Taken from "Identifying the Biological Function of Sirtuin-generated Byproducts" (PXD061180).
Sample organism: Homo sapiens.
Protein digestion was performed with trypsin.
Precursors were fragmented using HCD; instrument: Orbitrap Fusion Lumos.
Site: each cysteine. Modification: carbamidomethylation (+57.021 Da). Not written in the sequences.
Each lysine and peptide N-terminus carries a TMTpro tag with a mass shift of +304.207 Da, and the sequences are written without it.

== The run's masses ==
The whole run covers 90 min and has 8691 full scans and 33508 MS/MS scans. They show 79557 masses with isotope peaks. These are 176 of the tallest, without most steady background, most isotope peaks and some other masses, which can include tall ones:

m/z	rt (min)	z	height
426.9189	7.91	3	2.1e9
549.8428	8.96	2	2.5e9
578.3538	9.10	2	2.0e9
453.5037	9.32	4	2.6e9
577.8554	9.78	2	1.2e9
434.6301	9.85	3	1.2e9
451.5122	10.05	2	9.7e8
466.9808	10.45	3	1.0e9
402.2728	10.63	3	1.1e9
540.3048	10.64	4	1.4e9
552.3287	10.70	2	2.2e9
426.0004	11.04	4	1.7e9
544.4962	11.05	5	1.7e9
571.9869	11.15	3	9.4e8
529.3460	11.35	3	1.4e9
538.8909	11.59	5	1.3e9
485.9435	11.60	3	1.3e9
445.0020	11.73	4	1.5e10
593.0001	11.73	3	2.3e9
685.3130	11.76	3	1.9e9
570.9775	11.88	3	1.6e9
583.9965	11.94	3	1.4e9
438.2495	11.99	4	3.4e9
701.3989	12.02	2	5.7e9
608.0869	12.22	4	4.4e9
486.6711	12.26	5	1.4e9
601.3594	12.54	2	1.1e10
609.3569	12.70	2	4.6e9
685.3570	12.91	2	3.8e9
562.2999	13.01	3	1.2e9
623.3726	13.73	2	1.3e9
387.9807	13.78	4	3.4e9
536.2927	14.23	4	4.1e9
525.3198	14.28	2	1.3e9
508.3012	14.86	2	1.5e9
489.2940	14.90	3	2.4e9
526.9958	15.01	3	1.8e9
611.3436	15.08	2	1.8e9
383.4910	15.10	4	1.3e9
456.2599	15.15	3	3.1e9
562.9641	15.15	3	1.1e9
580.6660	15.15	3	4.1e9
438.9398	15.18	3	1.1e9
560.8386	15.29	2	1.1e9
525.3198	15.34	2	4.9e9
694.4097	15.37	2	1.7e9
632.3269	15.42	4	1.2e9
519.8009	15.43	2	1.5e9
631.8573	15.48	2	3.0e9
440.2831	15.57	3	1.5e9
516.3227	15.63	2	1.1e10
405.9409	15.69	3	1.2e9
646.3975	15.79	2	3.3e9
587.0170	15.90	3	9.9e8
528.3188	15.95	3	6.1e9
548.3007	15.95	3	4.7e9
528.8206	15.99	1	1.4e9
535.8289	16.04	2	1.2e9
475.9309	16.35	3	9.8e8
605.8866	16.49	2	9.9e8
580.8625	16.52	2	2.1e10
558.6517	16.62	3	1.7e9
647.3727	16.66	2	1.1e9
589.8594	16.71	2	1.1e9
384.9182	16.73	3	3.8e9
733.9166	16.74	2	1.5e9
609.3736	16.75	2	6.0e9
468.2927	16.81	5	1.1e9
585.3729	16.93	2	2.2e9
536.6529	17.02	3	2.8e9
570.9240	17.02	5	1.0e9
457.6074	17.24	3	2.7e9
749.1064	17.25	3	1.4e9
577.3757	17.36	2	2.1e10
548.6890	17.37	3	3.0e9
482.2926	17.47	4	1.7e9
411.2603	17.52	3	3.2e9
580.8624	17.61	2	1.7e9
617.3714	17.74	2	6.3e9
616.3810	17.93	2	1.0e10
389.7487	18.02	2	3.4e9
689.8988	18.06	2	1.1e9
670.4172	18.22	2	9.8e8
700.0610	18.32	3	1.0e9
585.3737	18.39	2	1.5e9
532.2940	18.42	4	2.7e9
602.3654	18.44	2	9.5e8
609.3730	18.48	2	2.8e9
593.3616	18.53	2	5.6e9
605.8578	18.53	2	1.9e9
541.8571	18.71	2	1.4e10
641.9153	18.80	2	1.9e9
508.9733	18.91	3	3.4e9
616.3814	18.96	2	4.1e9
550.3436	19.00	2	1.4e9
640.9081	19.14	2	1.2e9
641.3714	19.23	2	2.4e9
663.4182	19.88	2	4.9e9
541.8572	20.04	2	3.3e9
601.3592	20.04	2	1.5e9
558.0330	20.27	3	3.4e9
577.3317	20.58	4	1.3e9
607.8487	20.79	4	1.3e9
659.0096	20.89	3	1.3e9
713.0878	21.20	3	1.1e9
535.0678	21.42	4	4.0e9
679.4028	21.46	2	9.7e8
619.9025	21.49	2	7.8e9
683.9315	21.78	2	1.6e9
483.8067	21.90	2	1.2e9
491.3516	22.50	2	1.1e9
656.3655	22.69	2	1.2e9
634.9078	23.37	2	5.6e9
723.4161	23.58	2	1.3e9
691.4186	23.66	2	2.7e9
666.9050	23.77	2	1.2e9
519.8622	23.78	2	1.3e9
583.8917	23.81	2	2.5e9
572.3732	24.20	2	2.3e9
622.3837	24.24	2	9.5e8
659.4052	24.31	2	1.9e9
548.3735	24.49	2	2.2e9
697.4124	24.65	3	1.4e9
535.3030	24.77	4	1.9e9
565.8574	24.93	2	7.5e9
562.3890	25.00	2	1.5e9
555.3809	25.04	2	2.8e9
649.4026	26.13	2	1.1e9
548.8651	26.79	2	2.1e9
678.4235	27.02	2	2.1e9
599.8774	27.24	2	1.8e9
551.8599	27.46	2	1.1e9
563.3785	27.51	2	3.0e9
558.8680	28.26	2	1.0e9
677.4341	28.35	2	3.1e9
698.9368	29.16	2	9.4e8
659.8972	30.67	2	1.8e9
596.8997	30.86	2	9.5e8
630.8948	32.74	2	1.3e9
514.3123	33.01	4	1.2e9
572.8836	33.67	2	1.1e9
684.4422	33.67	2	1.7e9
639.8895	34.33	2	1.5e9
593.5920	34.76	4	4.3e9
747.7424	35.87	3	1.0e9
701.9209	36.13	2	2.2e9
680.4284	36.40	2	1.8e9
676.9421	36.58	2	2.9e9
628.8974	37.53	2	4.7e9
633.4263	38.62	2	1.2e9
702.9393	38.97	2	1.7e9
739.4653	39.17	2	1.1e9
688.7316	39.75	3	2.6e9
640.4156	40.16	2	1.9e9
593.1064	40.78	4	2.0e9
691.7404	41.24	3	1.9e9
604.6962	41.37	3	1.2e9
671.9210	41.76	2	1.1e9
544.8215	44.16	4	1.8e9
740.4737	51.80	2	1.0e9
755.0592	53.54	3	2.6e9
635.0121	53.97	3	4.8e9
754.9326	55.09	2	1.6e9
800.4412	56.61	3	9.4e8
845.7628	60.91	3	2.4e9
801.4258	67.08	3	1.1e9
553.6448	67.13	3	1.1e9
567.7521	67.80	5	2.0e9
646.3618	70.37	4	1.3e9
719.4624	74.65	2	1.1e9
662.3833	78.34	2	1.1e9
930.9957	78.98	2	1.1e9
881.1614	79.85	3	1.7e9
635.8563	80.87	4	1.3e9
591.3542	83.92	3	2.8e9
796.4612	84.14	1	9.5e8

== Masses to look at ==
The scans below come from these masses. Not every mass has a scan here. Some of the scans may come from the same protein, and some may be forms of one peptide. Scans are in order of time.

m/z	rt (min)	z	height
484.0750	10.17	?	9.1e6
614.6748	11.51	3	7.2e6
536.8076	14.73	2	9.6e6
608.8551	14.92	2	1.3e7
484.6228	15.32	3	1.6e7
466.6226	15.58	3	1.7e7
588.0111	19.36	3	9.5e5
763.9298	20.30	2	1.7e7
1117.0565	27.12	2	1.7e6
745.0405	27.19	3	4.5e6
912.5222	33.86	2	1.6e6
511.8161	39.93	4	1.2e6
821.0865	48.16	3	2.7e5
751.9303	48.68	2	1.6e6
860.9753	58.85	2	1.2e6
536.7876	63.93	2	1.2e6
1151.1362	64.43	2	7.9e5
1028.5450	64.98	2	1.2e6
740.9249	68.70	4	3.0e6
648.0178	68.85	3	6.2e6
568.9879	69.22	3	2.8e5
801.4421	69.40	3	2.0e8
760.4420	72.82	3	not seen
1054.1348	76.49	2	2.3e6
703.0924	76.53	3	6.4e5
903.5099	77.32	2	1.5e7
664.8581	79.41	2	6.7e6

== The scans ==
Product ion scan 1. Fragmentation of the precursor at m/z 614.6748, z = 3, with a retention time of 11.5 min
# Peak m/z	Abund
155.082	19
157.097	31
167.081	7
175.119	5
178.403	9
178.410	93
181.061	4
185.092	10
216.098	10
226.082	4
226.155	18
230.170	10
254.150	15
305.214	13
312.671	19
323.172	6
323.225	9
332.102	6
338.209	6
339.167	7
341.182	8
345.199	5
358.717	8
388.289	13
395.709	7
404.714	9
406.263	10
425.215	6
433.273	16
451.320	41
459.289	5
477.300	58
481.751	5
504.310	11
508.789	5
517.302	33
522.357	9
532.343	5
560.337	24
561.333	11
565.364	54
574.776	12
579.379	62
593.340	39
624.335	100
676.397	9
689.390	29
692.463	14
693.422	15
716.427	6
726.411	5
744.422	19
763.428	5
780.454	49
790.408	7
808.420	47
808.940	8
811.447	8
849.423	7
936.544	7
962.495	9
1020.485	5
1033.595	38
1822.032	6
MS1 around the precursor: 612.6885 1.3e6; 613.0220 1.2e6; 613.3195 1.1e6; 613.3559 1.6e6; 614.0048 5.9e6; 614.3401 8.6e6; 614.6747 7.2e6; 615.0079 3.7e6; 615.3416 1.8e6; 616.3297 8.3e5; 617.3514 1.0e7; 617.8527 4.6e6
Peak labels: y1 451.32, y2 565.36, y3 693.42, y4 780.45, y6 936.54, y7 1033.60, y7++ 517.30, b1 406.26, b2 477.30, b3 624.34, b5 808.42, b7 962.50, y3-NH3 676.40, y4-NH3 763.43, y7-NH3++ 508.79, b2-H2O 459.29, b3-CH4SO 560.34, b5-CH4SO 744.42, b5-H2O 790.41, PG internal 155.08, GV internal 157.10, PS-H2O internal 167.08, PS internal 185.09, SQ internal 216.10, PGV internal 254.15, PSPG internal 339.17, SPGV internal 341.18, whole tag 305.21
Top hit: TAM(+15.99)PSPGVSQNK isolated at M+1 (almost certain)

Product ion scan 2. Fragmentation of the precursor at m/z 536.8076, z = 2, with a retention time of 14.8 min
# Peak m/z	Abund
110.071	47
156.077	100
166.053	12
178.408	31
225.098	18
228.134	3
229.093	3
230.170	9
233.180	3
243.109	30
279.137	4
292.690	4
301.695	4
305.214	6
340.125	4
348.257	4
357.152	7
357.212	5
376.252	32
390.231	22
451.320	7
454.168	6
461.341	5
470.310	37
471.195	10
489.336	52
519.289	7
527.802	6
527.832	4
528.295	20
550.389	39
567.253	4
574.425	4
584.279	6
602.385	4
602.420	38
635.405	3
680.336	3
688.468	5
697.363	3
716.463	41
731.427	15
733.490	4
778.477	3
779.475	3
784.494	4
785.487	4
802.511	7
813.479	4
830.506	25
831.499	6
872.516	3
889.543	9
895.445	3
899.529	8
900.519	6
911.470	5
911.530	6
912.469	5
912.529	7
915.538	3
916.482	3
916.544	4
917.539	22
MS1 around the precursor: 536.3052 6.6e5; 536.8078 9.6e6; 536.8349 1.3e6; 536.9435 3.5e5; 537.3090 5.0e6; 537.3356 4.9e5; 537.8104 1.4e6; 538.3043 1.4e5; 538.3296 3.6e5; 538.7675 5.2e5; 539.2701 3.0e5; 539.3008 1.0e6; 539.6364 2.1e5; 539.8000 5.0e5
Peak labels: y1 156.08, y2 243.11, y3 357.15, y4 471.20, y5 584.28, y6 697.36, b1 376.25, b2 489.34, b3 602.42, b4 716.46, b5 830.51, b6 917.54, y2-H2O 225.10, y3-NH3 340.13, y4-NH3 454.17, y5-NH3 567.25, y6-NH3 680.34, b5-NH3 813.48, b6-H2O 899.53, b6-NH3 900.52, a1 348.26, a2 461.34, a3 574.43, a4 688.47, a5 802.51, a6 889.54, prec-H2O++ 527.80, prec-NH3++ 528.30, LN internal 228.13, NN internal 229.09, imm. H 110.07, whole tag 305.21
Top hit: ALLNNSH (almost certain)

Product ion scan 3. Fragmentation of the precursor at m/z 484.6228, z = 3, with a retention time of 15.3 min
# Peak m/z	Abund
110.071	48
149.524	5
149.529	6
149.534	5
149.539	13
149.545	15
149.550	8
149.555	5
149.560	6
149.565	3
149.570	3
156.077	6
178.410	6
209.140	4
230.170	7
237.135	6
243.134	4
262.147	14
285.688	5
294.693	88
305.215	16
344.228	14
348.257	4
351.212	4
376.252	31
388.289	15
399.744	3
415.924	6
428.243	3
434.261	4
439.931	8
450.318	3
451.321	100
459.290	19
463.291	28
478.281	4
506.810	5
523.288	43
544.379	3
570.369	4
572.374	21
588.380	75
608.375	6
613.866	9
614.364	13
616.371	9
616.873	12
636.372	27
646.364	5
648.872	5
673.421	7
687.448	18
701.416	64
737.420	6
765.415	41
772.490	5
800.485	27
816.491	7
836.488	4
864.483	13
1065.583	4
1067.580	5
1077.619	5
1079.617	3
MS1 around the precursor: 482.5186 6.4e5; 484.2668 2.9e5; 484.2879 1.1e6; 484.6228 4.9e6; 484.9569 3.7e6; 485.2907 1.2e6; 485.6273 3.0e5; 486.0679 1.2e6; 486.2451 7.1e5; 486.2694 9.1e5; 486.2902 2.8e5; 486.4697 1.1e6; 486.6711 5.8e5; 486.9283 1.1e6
Peak labels: y1 451.32, y2 588.38, y2++ 294.69, y3 687.45, y3++ 344.23, y4 816.49, b1 376.25, b2 523.29, b3 636.37, b4 765.42, b5 864.48, y2-H2O 570.37, y4-H2O++ 399.74, b2-CH4SO 459.29, b3-CH4SO 572.37, b4-CH4SO 701.42, b5-CH4SO 800.49, a1 348.26, a3 608.38, a4 737.42, a5 836.49, prec-CH4SO+++ 463.29, VH-CO internal 209.14, VH internal 237.14, LE internal 243.13, imm. H 110.07, whole tag 305.22
Top hit: AM(+15.99)LEVHK (almost certain)

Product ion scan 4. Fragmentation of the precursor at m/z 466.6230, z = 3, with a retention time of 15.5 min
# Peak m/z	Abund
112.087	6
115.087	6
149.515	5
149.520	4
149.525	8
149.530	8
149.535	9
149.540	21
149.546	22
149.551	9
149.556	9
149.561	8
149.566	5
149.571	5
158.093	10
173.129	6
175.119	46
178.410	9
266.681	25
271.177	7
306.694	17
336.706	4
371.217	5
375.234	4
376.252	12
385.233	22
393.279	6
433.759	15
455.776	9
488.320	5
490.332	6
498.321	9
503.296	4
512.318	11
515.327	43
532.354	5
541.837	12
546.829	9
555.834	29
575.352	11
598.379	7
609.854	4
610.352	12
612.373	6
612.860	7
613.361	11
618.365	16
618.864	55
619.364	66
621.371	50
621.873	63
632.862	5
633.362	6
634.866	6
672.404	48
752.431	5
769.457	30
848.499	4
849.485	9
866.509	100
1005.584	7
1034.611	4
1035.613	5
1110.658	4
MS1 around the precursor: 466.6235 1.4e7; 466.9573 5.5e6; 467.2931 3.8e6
Peak labels: y1 175.12, y3 375.23, y4 488.32, y5 575.35, y6 672.40, y6++ 336.71, y7 769.46, y7++ 385.23, y8 866.51, y8++ 433.76, b1 376.25, b2 532.35, b2++ 266.68, b6++ 455.78, b7++ 512.32, b8 1110.66, b8++ 555.83, b9++ 612.37, y1-NH3 158.09, y2-NH3 271.18, y7-NH3 752.43, y8-H2O 848.50, y8-NH3 849.49, y9-NH3 1005.58, y9-NH3++ 503.30, b2-NH3 515.33, b3-NH3++ 306.69, b8-H2O++ 546.83, imm. R-NH3 112.09
Top hit: ARPPPSLSLR (almost certain)

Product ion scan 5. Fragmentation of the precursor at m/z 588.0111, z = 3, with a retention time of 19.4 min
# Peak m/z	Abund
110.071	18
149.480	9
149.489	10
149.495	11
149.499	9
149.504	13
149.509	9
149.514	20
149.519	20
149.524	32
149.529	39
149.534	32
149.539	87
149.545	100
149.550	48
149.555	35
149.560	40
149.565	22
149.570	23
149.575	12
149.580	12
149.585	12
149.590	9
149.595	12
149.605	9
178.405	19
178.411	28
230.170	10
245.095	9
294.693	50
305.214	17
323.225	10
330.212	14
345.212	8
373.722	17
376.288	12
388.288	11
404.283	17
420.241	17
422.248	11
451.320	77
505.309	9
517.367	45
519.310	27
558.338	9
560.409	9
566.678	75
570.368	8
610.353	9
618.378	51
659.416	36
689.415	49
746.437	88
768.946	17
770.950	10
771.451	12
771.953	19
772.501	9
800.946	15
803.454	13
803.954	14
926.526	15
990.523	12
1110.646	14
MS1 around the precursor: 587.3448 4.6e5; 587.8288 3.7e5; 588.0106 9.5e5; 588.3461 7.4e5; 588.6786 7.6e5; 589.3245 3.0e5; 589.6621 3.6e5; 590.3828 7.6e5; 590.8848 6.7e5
Peak labels: y1 451.32, y2++ 294.69, y3 659.42, y3++ 330.21, y4 772.50, b1 420.24, b2 519.31, b3 618.38, b4 689.42, b5 746.44, b7 990.52, y2-H2O 570.37, b7-CH4SO 926.53, b9-CH4SO 1110.65, prec-CH4SO+++ 566.68, imm. H 110.07, whole tag 305.21
Top hit: DVVAGPM(+15.99)LAHK (almost certain)

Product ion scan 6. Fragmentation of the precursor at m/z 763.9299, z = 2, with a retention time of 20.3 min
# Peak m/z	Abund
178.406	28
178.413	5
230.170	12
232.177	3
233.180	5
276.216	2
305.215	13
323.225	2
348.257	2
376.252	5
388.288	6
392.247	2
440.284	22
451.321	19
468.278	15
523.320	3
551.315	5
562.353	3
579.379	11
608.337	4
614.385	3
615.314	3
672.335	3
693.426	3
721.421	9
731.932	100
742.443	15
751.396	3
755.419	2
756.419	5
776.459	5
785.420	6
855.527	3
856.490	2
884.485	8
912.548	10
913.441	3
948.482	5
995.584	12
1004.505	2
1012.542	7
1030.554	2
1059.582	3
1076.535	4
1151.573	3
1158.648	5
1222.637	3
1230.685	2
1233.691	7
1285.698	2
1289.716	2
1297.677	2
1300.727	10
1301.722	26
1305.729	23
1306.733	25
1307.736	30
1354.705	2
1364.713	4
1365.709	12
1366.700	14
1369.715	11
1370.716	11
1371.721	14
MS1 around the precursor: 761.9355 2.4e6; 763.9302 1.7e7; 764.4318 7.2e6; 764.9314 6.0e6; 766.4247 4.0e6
Peak labels: y1 451.32, y2 579.38, y3 742.44, y4 855.53, y5 912.55, y6 1059.58, b1 468.28, b2 615.31, b3 672.34, b4 785.42, b5 948.48, b6 1076.54, y2-NH3 562.35, y6-CH4SO 995.58, b2-CH4SO 551.32, b3-CH4SO 608.34, b4-CH4SO 721.42, b5-CH4SO 884.49, b6-CH4SO 1012.54, a1 440.28, prec-CH4SO++ 731.93, prec-NH3++ 755.42, whole tag 305.22
Top hit: YM(+15.99)GLYQK (almost certain)

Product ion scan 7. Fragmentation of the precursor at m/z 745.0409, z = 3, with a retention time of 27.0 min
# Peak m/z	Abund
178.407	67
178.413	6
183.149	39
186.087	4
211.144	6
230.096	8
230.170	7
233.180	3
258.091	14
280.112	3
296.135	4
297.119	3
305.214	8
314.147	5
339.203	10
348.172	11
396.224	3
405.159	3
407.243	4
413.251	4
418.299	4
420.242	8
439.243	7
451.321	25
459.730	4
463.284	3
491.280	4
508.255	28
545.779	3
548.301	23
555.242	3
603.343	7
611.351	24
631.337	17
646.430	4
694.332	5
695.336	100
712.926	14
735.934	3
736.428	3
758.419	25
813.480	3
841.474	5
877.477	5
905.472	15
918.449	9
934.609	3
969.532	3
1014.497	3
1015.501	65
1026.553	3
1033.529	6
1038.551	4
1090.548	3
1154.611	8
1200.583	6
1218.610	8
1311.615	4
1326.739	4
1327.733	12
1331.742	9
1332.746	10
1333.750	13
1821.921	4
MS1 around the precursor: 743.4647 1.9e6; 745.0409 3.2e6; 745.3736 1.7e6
Peak labels: y1 451.32, y2 611.35, y3 758.42, y4 918.45, y4++ 459.73, y5 1015.50, y5++ 508.26, y7 1200.58, b1 420.24, b2 491.28, b3 548.30, b4 695.34, b6 905.47, b7 1033.53, b8 1090.55, b9 1218.61, y8-NH3 1311.62, b4-CH4SO 631.34, b6-CH4SO 841.47, b7-CH4SO 969.53, b8-CH4SO 1026.55, b9-CH4SO 1154.61, a2 463.28, a6 877.48, PI-CO internal 183.15, QG internal 186.09, PI internal 211.14, PC-CO internal 230.10, PC internal 258.09, QGQ internal 314.15, PIQ internal 339.20, PIQG internal 396.22, PCF internal 405.16, whole tag 305.21
Top hit: DAGM(+15.99)PIQGQPCFCK (almost certain)

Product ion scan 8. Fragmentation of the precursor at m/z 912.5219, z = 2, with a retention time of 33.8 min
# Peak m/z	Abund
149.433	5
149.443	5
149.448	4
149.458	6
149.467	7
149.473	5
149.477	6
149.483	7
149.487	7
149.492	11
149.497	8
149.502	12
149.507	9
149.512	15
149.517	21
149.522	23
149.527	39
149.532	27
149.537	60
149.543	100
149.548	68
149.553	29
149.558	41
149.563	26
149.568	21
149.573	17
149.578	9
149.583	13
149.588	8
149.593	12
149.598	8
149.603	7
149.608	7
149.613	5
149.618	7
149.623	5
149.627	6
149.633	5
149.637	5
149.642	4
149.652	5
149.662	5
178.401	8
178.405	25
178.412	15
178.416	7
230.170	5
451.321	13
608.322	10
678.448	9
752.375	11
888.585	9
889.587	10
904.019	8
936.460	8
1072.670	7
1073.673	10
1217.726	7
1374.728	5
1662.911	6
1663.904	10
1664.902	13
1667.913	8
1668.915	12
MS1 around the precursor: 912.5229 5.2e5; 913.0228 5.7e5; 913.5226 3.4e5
Peak labels: y1 451.32, y4 678.45, y6 888.59, y8 1072.67, b3 608.32, b5 752.38, b7 936.46
Top hit: TSDGSPSPLGGIK (more likely than not)

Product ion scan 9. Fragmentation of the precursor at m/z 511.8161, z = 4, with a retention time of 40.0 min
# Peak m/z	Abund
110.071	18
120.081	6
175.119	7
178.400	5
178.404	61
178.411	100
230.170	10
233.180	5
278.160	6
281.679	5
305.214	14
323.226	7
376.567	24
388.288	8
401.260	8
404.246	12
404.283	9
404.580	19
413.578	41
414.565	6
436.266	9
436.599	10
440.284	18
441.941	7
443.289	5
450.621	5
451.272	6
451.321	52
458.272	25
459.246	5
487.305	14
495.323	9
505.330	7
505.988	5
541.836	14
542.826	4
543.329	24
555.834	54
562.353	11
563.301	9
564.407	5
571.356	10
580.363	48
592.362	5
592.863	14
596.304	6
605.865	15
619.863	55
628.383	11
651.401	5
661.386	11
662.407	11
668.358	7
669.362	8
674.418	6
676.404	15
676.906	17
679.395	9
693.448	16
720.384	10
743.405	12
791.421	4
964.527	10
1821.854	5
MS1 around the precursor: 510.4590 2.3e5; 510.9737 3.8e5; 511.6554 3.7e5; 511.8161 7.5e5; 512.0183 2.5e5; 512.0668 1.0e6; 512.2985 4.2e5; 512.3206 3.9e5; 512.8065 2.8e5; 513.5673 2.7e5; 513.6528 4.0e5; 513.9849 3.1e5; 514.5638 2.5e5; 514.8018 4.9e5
Peak labels: y1 451.32, y2 580.36, y3 693.45, b2 563.30, b5++ 487.31, b6++ 555.83, b7++ 619.86, b7+++ 413.58, b8++ 676.40, b8+++ 451.27, y2-H2O 562.35, y2-H2O++ 281.68, imm. H 110.07, whole tag 305.21, b8++ 13C 676.91
Top hit: EELLR(+28.03)HQLLEK (highly likely)

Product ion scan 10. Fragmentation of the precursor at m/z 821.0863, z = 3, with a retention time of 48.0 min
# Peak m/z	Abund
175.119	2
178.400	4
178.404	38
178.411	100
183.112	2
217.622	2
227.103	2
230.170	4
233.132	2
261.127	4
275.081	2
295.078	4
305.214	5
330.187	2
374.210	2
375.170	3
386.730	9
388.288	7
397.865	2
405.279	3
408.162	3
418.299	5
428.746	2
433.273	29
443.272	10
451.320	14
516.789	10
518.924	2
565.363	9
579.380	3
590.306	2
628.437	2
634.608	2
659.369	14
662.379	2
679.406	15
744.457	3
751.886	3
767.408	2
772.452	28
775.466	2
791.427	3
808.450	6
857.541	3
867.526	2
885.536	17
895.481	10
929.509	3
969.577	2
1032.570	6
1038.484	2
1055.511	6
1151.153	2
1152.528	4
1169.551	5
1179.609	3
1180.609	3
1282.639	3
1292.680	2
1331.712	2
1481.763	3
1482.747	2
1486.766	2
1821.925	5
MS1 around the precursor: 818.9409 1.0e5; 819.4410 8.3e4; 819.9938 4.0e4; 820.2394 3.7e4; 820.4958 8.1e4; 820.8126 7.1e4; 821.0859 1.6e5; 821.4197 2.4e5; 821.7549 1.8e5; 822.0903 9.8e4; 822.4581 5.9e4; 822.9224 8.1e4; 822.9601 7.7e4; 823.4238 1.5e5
Peak labels: y1 451.32, y2 565.36, y3 679.41, y4 808.45, y5 895.48, y6 1055.51, y7 1169.55, y8 1282.64, b1 433.27, b3 659.37, b4 772.45, b5 885.54, b6 1032.57, b7 1179.61, b8 1292.68, y3-NH3 662.38, y4-NH3 791.43, y6-NH3 1038.48, y7-NH3 1152.53, b5-H2O 867.53, a1 405.28, a4 744.46, a5 857.54, PE internal 227.10, LM(+15.99)-CO internal 233.13, LM(+15.99) internal 261.13, NC internal 275.08, M(+15.99)M(+15.99) internal 295.08, LLM(+15.99) internal 374.21, M(+15.99)LN internal 375.17, LM(+15.99)M(+15.99) internal 408.16, whole tag 305.21, b7 13C 1180.61
Top hit: QPELLM(+15.99)M(+15.99)LNCSENNK (almost certain)

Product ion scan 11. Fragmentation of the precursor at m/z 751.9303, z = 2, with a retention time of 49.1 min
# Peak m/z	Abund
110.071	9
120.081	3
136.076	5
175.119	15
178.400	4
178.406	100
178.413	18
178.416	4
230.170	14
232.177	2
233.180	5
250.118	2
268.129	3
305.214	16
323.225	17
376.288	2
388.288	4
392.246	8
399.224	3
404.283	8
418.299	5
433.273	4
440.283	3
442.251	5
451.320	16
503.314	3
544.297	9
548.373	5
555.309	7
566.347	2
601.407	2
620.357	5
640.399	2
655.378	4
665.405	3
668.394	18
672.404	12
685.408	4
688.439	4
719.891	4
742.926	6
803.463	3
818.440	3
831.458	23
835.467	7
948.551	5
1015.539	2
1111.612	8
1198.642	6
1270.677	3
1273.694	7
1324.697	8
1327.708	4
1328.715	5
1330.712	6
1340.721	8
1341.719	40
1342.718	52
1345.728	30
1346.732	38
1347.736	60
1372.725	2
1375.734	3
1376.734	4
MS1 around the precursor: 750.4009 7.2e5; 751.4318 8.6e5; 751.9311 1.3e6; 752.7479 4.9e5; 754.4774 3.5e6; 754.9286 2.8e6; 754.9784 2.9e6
Peak labels: y1 175.12, y6 672.40, y7 835.47, y8 948.55, y9 1111.61, b1 392.25, b2 555.31, b3 668.39, b4 831.46, b6 1015.54, y6-NH3 655.38, y7-NH3 818.44, a3 640.40, a4 803.46, prec-H2O++ 742.93, imm. Y 136.08, whole tag 305.21
Top hit: SYLYPSTLVR (almost certain)

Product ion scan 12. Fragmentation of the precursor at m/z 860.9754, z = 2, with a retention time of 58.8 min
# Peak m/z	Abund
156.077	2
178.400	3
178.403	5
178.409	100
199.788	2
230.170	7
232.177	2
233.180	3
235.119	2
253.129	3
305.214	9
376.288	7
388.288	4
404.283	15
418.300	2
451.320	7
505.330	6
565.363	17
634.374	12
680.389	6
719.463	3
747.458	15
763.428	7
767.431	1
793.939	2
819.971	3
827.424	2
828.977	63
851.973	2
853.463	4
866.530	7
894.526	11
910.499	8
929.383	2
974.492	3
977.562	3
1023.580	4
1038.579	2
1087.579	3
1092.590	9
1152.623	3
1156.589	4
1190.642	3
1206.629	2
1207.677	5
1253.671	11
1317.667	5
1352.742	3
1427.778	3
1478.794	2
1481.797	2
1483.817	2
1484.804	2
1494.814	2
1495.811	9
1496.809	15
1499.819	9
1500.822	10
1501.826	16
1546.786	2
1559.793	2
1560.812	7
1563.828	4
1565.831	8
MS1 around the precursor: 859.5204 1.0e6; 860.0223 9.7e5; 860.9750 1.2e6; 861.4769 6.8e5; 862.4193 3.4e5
Peak labels: y1 451.32, y2 565.36, y3 680.39, y4 827.42, y5 974.49, y6 1087.58, y8 1317.67, b1 404.28, b2 505.33, b3 634.37, b4 747.46, b5 894.53, b7 1156.59, y4-CH4SO 763.43, y5-CH4SO 910.50, y6-CH4SO 1023.58, y7-CH4SO 1152.62, y8-CH4SO 1253.67, b6-CH4SO 977.56, b7-CH4SO 1092.59, b8-CH4SO 1206.63, a1 376.29, a4 719.46, a5 866.53, prec-CH4SO++ 828.98, prec-H2O++ 851.97, whole tag 305.21
Top hit: VTELFM(+15.99)DNK (almost certain)

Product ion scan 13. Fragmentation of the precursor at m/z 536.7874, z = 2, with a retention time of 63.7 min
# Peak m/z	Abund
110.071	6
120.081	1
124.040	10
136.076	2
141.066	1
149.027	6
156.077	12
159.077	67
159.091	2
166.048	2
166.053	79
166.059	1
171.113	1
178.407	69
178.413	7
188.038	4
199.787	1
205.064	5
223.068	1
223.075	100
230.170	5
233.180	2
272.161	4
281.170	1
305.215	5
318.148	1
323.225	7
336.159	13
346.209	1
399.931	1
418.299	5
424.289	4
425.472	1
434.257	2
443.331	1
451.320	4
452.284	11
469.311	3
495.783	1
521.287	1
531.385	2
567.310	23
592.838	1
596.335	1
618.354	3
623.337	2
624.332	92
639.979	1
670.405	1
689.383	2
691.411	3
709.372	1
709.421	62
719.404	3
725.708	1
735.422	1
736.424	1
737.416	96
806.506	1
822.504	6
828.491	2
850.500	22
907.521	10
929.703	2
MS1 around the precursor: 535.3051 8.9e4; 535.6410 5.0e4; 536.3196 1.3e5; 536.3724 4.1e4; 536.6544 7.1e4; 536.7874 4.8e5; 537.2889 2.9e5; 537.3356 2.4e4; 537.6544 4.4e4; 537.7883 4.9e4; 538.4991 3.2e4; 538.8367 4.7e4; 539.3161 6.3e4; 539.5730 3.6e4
Peak labels: y1 166.05, y2 223.08, y3 336.16, b1 452.28, b2 567.31, b3 624.33, b4 737.42, b5 850.50, b6 907.52, y2-CH4SO 159.08, y2-H2O 205.06, y3-CH4SO 272.16, y3-H2O 318.15, b4-H2O 719.40, a1 424.29, a3 596.34, a4 709.42, a5 822.50, GI internal 171.11, imm. F 120.08, whole tag 305.22
Top hit: FDGILGM(+15.99) (almost certain)

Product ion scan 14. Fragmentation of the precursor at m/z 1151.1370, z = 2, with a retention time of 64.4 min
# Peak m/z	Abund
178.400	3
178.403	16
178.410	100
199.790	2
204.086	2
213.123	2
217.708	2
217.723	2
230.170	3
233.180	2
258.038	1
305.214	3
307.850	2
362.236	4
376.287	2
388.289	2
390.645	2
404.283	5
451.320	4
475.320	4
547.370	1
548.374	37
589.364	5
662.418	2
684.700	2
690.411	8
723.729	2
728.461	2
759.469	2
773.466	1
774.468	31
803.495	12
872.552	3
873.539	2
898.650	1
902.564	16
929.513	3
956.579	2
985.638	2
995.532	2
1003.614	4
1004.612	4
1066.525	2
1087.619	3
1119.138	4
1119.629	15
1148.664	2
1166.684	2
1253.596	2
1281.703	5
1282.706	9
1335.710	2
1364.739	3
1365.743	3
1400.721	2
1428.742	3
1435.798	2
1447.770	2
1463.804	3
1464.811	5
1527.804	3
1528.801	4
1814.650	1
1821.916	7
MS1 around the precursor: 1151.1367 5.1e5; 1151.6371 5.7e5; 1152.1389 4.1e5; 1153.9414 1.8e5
Peak labels: y1 451.32, y2 548.37, y4 774.47, y5 873.54, b1 362.24, b2 475.32, b3 589.36, b4 690.41, b5 803.50, b6 902.56, b7 1003.61, b8 1166.68, b9 1281.70, b10 1428.74, b11 1527.80, y6-CH4SO 956.58, y9-CH4SO 1335.71, b8-H2O 1148.66, b10-CH4SO 1364.74, b11-CH4SO 1463.80, a4 662.42, prec-CH4SO++ 1119.14, whole tag 305.21, b7 13C 1004.61, b10-CH4SO 13C 1365.74, b11-CH4SO 13C 1464.81, b11 13C 1528.80
Top hit: GINTLVTYDM(+15.99)VPEPK (almost certain)

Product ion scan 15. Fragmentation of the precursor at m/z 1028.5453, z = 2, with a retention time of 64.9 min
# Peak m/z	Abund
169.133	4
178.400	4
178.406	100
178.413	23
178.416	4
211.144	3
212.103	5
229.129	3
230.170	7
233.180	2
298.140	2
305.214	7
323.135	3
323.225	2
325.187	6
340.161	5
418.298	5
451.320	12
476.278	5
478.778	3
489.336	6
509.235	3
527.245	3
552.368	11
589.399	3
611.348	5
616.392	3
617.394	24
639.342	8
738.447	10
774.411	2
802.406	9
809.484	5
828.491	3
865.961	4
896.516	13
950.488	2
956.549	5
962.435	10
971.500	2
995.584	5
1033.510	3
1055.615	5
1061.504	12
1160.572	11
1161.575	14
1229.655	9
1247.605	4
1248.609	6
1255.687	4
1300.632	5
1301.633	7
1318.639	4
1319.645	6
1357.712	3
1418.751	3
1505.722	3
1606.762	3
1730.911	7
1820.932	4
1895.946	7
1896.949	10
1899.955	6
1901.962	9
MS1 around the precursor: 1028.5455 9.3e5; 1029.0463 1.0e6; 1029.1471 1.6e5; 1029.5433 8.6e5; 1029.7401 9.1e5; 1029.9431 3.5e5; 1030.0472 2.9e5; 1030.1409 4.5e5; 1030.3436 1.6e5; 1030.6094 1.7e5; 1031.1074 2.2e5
Peak labels: y1 451.32, y2 552.37, y3 738.45, y4 809.48, y5 896.52, y6 995.58, b2 476.28, b3 639.34, b4 802.41, b5 962.44, b6 1061.50, b7 1160.57, b8 1247.61, b9 1318.64, b9-H2O 1300.63, a3 611.35, a4 774.41, a6 1033.51, whole tag 305.21, b7 13C 1161.58, b9-H2O 13C 1301.63, b9 13C 1319.65
Top hit: GNYYCVVSAWTK (almost certain)

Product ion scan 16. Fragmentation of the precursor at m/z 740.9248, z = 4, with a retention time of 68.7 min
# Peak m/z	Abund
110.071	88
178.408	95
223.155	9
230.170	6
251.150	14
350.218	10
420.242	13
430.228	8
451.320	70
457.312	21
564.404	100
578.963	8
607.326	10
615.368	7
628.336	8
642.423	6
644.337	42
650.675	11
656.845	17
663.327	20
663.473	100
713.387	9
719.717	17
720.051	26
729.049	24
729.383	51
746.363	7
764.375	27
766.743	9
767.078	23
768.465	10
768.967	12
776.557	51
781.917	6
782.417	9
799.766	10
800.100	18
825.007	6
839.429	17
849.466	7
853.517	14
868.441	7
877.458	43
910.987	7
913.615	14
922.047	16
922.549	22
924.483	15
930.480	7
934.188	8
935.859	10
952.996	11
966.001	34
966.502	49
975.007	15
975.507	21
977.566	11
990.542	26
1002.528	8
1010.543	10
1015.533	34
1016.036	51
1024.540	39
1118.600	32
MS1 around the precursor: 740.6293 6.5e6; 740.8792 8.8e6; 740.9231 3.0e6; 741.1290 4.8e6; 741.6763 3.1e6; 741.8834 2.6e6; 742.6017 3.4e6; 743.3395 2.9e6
Peak labels: y1 451.32, y2 564.40, y3 663.47, y4 776.56, y5 913.62, y5++ 457.31, y9++ 642.42, y11++ 768.47, y12++ 825.01, y13++ 853.52, y14++ 922.05, b1 420.24, b3 663.33, b4 764.38, b5 877.46, b6 990.54, b7 1118.60, b8++ 628.34, b9++ 656.85, b10++ 713.39, b11++ 781.92, b12++ 839.43, b13+++ 578.96, b14++ 924.48, b15++ 975.01, b16++ 1024.54, b17+++ 729.05, b18+++ 766.74, b19+++ 799.77, y15-NH3++ 977.57, b4-H2O 746.36, b15-H2O++ 966.00, b16-H2O++ 1015.53, b16-NH3++ 1016.04, a5 849.47, IH-CO internal 223.16, IH internal 251.15, VHL internal 350.22, imm. H 110.07, b17+++ 13C 729.38, b18+++ 13C 767.08, y11++ 13C 768.97, b11++ 13C 782.42, b19+++ 13C 800.10, y14++ 13C 922.55, b15-H2O++ 13C 966.50, b15++ 13C 975.51
Top hit: DQDTLIQHGIHDGLTVHLVIK (almost certain)

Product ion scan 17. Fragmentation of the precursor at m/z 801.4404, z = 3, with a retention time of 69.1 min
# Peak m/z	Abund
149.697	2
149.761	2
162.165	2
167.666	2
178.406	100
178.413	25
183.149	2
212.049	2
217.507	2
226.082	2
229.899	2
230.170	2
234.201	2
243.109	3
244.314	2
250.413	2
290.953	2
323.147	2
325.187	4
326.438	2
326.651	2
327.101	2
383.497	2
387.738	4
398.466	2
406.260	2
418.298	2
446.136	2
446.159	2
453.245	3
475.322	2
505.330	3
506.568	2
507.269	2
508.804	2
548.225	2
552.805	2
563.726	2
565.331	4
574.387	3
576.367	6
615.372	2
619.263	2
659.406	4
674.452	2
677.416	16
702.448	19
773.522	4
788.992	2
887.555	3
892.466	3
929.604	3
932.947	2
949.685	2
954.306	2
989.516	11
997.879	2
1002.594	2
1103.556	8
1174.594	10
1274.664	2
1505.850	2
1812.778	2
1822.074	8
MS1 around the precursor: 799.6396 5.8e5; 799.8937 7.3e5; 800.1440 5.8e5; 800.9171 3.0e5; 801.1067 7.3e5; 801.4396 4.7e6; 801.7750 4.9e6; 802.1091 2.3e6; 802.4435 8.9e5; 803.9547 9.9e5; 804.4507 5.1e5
Peak labels: nothing assigned
Top hit: unidentified

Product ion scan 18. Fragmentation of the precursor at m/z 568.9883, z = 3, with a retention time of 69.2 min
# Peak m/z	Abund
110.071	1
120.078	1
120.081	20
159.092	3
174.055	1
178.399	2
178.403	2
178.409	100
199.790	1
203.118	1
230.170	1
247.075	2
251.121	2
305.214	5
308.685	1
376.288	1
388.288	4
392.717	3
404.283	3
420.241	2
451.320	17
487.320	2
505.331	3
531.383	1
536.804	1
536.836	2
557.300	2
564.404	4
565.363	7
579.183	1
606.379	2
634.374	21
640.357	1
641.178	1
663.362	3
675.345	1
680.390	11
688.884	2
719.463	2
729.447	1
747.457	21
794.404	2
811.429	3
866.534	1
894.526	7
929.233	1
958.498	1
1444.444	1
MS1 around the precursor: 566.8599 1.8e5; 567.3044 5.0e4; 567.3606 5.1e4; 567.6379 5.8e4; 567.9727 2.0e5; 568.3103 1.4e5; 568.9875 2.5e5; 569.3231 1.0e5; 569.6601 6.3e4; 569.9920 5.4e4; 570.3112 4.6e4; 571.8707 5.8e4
Against scan 12, this peptide measures about 15.99 Da lighter. Recurring here: scan 12's b1, b2, b3, b4, b5, y1, y2 and y3. Moved by the same mass: scan 12's y4 to 811.43, y5 to 958.50.
Peak labels: y1 451.32, y2 565.36, y3 680.39, y4 811.43, y5 958.50, b1 404.28, b2 505.33, b3 634.37, b4 747.46, b5 894.53, y3-NH3 663.36, y4-NH3 794.40, b2-H2O 487.32, b4-H2O 729.45, a1 376.29, a3 606.38, a4 719.46, a5 866.53, MD internal 247.08, imm. F 120.08, whole tag 305.21
Top hit: VTELFMDNK (almost certain)

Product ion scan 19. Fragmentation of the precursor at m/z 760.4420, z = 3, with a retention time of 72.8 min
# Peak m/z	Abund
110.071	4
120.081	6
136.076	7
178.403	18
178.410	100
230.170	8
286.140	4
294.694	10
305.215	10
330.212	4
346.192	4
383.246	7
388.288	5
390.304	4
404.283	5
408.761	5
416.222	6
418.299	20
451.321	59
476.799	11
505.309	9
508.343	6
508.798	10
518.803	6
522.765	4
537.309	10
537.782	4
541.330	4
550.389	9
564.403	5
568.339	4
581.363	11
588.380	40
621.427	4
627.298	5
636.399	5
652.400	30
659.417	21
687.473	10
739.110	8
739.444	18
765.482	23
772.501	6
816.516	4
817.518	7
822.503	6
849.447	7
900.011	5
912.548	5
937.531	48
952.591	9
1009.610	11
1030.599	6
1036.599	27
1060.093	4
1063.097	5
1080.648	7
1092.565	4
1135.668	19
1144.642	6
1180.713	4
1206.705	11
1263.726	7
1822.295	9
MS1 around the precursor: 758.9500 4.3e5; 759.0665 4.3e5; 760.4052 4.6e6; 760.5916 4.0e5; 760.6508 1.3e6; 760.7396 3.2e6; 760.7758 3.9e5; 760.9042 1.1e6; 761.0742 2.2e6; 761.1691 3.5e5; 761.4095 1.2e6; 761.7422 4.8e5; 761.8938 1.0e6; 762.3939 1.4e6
Compared with scan 5, the neutral mass is about 517.29 Da heavier. Shared peaks include scan 5's y1, y2++, y3, y3++ and y4. Shifted by that mass: scan 5's b1 to 937.53 (b6 here), b2 to 1036.60 (b7 here), b3 to 1135.67 (b8 here), b4 to 1206.71 (b9 here), b5 to 1263.73 (b10 here).
Peak labels: y1 451.32, y2 588.38, y2++ 294.69, y3 659.42, y3++ 330.21, y4 772.50, y6++ 508.80, y7++ 537.31, y8 1144.64, b1 418.30, b2 581.36, b3 652.40, b4 765.48, b5 822.50, b6 937.53, b7 1036.60, b8 1135.67, b9 1206.71, b10 1263.73, y6-CH4SO 952.59, y6-CH4SO++ 476.80, y7-CH4SO 1009.61, y7-CH4SO++ 505.31, y8-CH4SO 1080.65, a1 390.30, prec-CH4SO+++ 739.11, IGD internal 286.14, imm. H 110.07, imm. Y 136.08, whole tag 305.22, prec-CH4SO+++ 13C 739.44
Top hit: IYAIGDVVAGPM(+15.99)LAHK (almost certain)

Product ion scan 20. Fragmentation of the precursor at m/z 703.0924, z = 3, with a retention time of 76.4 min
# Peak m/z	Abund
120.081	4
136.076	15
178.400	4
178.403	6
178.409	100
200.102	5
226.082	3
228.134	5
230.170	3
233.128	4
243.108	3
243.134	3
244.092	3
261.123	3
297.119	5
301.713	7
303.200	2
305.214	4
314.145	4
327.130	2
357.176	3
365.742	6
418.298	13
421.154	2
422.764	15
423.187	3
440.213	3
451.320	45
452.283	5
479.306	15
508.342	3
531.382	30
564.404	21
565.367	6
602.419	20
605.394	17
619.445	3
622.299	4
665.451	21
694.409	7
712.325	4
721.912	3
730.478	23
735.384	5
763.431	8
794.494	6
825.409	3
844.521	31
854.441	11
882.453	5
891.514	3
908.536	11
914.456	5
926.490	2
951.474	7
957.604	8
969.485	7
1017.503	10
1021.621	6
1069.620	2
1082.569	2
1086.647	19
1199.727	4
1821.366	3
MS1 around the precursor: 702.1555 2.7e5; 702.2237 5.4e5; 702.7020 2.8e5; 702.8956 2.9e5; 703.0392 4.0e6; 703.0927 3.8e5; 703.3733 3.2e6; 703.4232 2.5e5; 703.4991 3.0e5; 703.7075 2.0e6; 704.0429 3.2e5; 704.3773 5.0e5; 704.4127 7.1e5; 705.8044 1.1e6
Peak labels: y1 451.32, y2 564.40, y3 665.45, y4 794.49, y5 908.54, y6 1021.62, b1 418.30, b2 531.38, b3 602.42, b4 730.48, b5 844.52, b6 957.60, b7 1086.65, b8 1199.73, y5-NH3 891.51, b7-NH3 1069.62, AQ internal 200.10, NE-H2O internal 226.08, NL internal 228.13, QN internal 243.11, LE internal 243.13, NE internal 244.09, AQN internal 314.15, NLE internal 357.18, whole tag 305.21
Top hit: LIAQNLELNETIK (almost certain)

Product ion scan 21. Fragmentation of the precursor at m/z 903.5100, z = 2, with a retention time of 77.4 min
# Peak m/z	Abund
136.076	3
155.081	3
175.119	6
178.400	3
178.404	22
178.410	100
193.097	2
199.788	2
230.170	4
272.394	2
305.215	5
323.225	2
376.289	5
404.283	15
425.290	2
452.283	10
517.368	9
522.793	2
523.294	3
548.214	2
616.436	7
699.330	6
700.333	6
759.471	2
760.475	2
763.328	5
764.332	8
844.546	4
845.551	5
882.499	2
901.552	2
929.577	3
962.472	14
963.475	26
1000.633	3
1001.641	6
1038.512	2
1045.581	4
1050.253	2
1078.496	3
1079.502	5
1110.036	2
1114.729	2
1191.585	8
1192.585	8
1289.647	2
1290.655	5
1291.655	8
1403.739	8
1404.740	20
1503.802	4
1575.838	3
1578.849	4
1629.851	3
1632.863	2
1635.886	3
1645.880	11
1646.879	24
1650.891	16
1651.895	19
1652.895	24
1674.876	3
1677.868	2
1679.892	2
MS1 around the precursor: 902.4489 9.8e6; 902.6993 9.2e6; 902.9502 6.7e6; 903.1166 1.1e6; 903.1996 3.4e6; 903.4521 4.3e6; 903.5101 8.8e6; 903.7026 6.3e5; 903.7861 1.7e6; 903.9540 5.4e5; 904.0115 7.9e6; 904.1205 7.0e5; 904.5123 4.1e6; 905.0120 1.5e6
Peak labels: y1 175.12, y8 962.47, y11 1289.65, b1 404.28, b2 517.37, b3 616.44, b5 844.55, b7 1000.63, y4-NH3 548.21, a1 376.29, whole tag 305.22, b5 13C 845.55
Top hit: VLVLDGVIQCTER (highly likely)

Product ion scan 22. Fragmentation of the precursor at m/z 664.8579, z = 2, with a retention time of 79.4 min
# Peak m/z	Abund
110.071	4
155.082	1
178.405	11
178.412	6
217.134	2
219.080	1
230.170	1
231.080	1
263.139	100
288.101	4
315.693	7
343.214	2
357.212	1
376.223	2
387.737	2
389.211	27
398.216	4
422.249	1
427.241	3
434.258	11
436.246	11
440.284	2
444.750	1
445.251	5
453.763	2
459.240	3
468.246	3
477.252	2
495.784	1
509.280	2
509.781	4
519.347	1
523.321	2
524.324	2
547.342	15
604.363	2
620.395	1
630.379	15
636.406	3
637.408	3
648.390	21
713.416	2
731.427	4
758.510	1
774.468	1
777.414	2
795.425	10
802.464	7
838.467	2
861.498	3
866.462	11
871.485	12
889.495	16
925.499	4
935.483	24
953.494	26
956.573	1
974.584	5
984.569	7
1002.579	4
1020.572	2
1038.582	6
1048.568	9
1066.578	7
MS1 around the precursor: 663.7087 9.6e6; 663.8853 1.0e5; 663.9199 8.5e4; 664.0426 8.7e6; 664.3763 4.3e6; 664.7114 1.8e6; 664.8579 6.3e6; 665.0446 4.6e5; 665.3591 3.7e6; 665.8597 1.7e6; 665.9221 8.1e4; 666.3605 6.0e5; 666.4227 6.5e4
Peak labels: y2 263.14, y3 376.22, b1 434.26, b2 547.34, b3 648.39, b4 795.43, b5 866.46, b6 953.49, b7 1066.58, b3-H2O 630.38, b4-CH4SO 731.43, b4-H2O 777.41, b5-CH4SO 802.46, b6-CH4SO 889.50, b6-H2O 935.48, b7-CH4SO 1002.58, b7-H2O 1048.57, a2 519.35, a3 620.40, a5 838.47, a6 925.50, a7 1038.58, M(+15.99)A internal 219.08
Top hit: ELTM(+15.99)ASLPF (almost certain)

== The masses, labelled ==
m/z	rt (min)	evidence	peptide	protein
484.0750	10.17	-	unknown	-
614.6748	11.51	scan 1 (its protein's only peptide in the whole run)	TAM(+15.99)PSPGVSQNK isolated at M+1	BCL9L (rests on one peptide)
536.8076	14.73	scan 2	ALLNNSH	DLD
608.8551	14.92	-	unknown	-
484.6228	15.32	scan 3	AM(+15.99)LEVHK	KIF11
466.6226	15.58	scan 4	ARPPPSLSLR	PTGFRN
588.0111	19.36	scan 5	DVVAGPM(+15.99)LAHK	DLD
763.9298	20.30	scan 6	YM(+15.99)GLYQK	ME2
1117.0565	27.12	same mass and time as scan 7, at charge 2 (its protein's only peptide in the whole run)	DAGM(+15.99)PIQGQPCFCK	AGO4 (or a close relative) (rests on one peptide)
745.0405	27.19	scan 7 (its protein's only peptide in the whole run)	DAGM(+15.99)PIQGQPCFCK	AGO4 (or a close relative) (rests on one peptide)
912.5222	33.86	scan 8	TSDGSPSPLGGIK (uncertain)	XRN2, if the peptide is right
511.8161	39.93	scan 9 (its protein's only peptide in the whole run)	EELLR(+28.03)HQLLEK	BCL9L (rests on one peptide)
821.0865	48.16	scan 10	QPELLM(+15.99)M(+15.99)LNCSENNK	KIF11
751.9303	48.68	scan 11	SYLYPSTLVR	KIF11
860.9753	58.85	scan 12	VTELFM(+15.99)DNK	KIF11
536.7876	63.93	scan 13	FDGILGM(+15.99)	CTSD
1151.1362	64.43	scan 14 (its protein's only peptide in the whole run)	GINTLVTYDM(+15.99)VPEPK	COX5A (rests on one peptide)
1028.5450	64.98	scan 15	GNYYCVVSAWTK	PTGFRN
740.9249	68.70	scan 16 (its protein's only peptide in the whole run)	DQDTLIQHGIHDGLTVHLVIK	UBQLN2 (rests on one peptide)
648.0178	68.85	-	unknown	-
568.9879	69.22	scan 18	VTELFMDNK	KIF11
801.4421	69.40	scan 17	unknown	-
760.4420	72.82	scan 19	IYAIGDVVAGPM(+15.99)LAHK	DLD
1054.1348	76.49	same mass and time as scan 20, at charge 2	LIAQNLELNETIK	KIF11
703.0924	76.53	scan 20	LIAQNLELNETIK	KIF11
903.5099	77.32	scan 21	VLVLDGVIQCTER	SRM
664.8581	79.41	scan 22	ELTM(+15.99)ASLPF	XRN2

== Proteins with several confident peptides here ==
- Scans 1 and 9: 2 peptides of B-cell CLL/lymphoma 9-like protein (BCL9L, Q86UU0). These scans cover residues 676-686 and 1013-1024 of its 1499 residues.
- Scans 2, 5 and 19: 3 peptides of Dihydrolipoyl dehydrogenase, mitochondrial (DLD, P09622). These scans cover residues 90-96 and 350-365 of its 509 residues.
- Scans 3, 10, 11, 12, 18 and 20: 5 peptides of Kinesin-like protein KIF11 (KIF11, P52732). These scans cover residues 436-444, 558-564, 891-903, 931-940 and 955-969 of its 1056 residues.
- Scans 4 and 15: 2 peptides of Prostaglandin F2 receptor negative regulator (PTGFRN, Q9P2B2). These scans cover residues 151-160 and 511-522 of its 879 residues.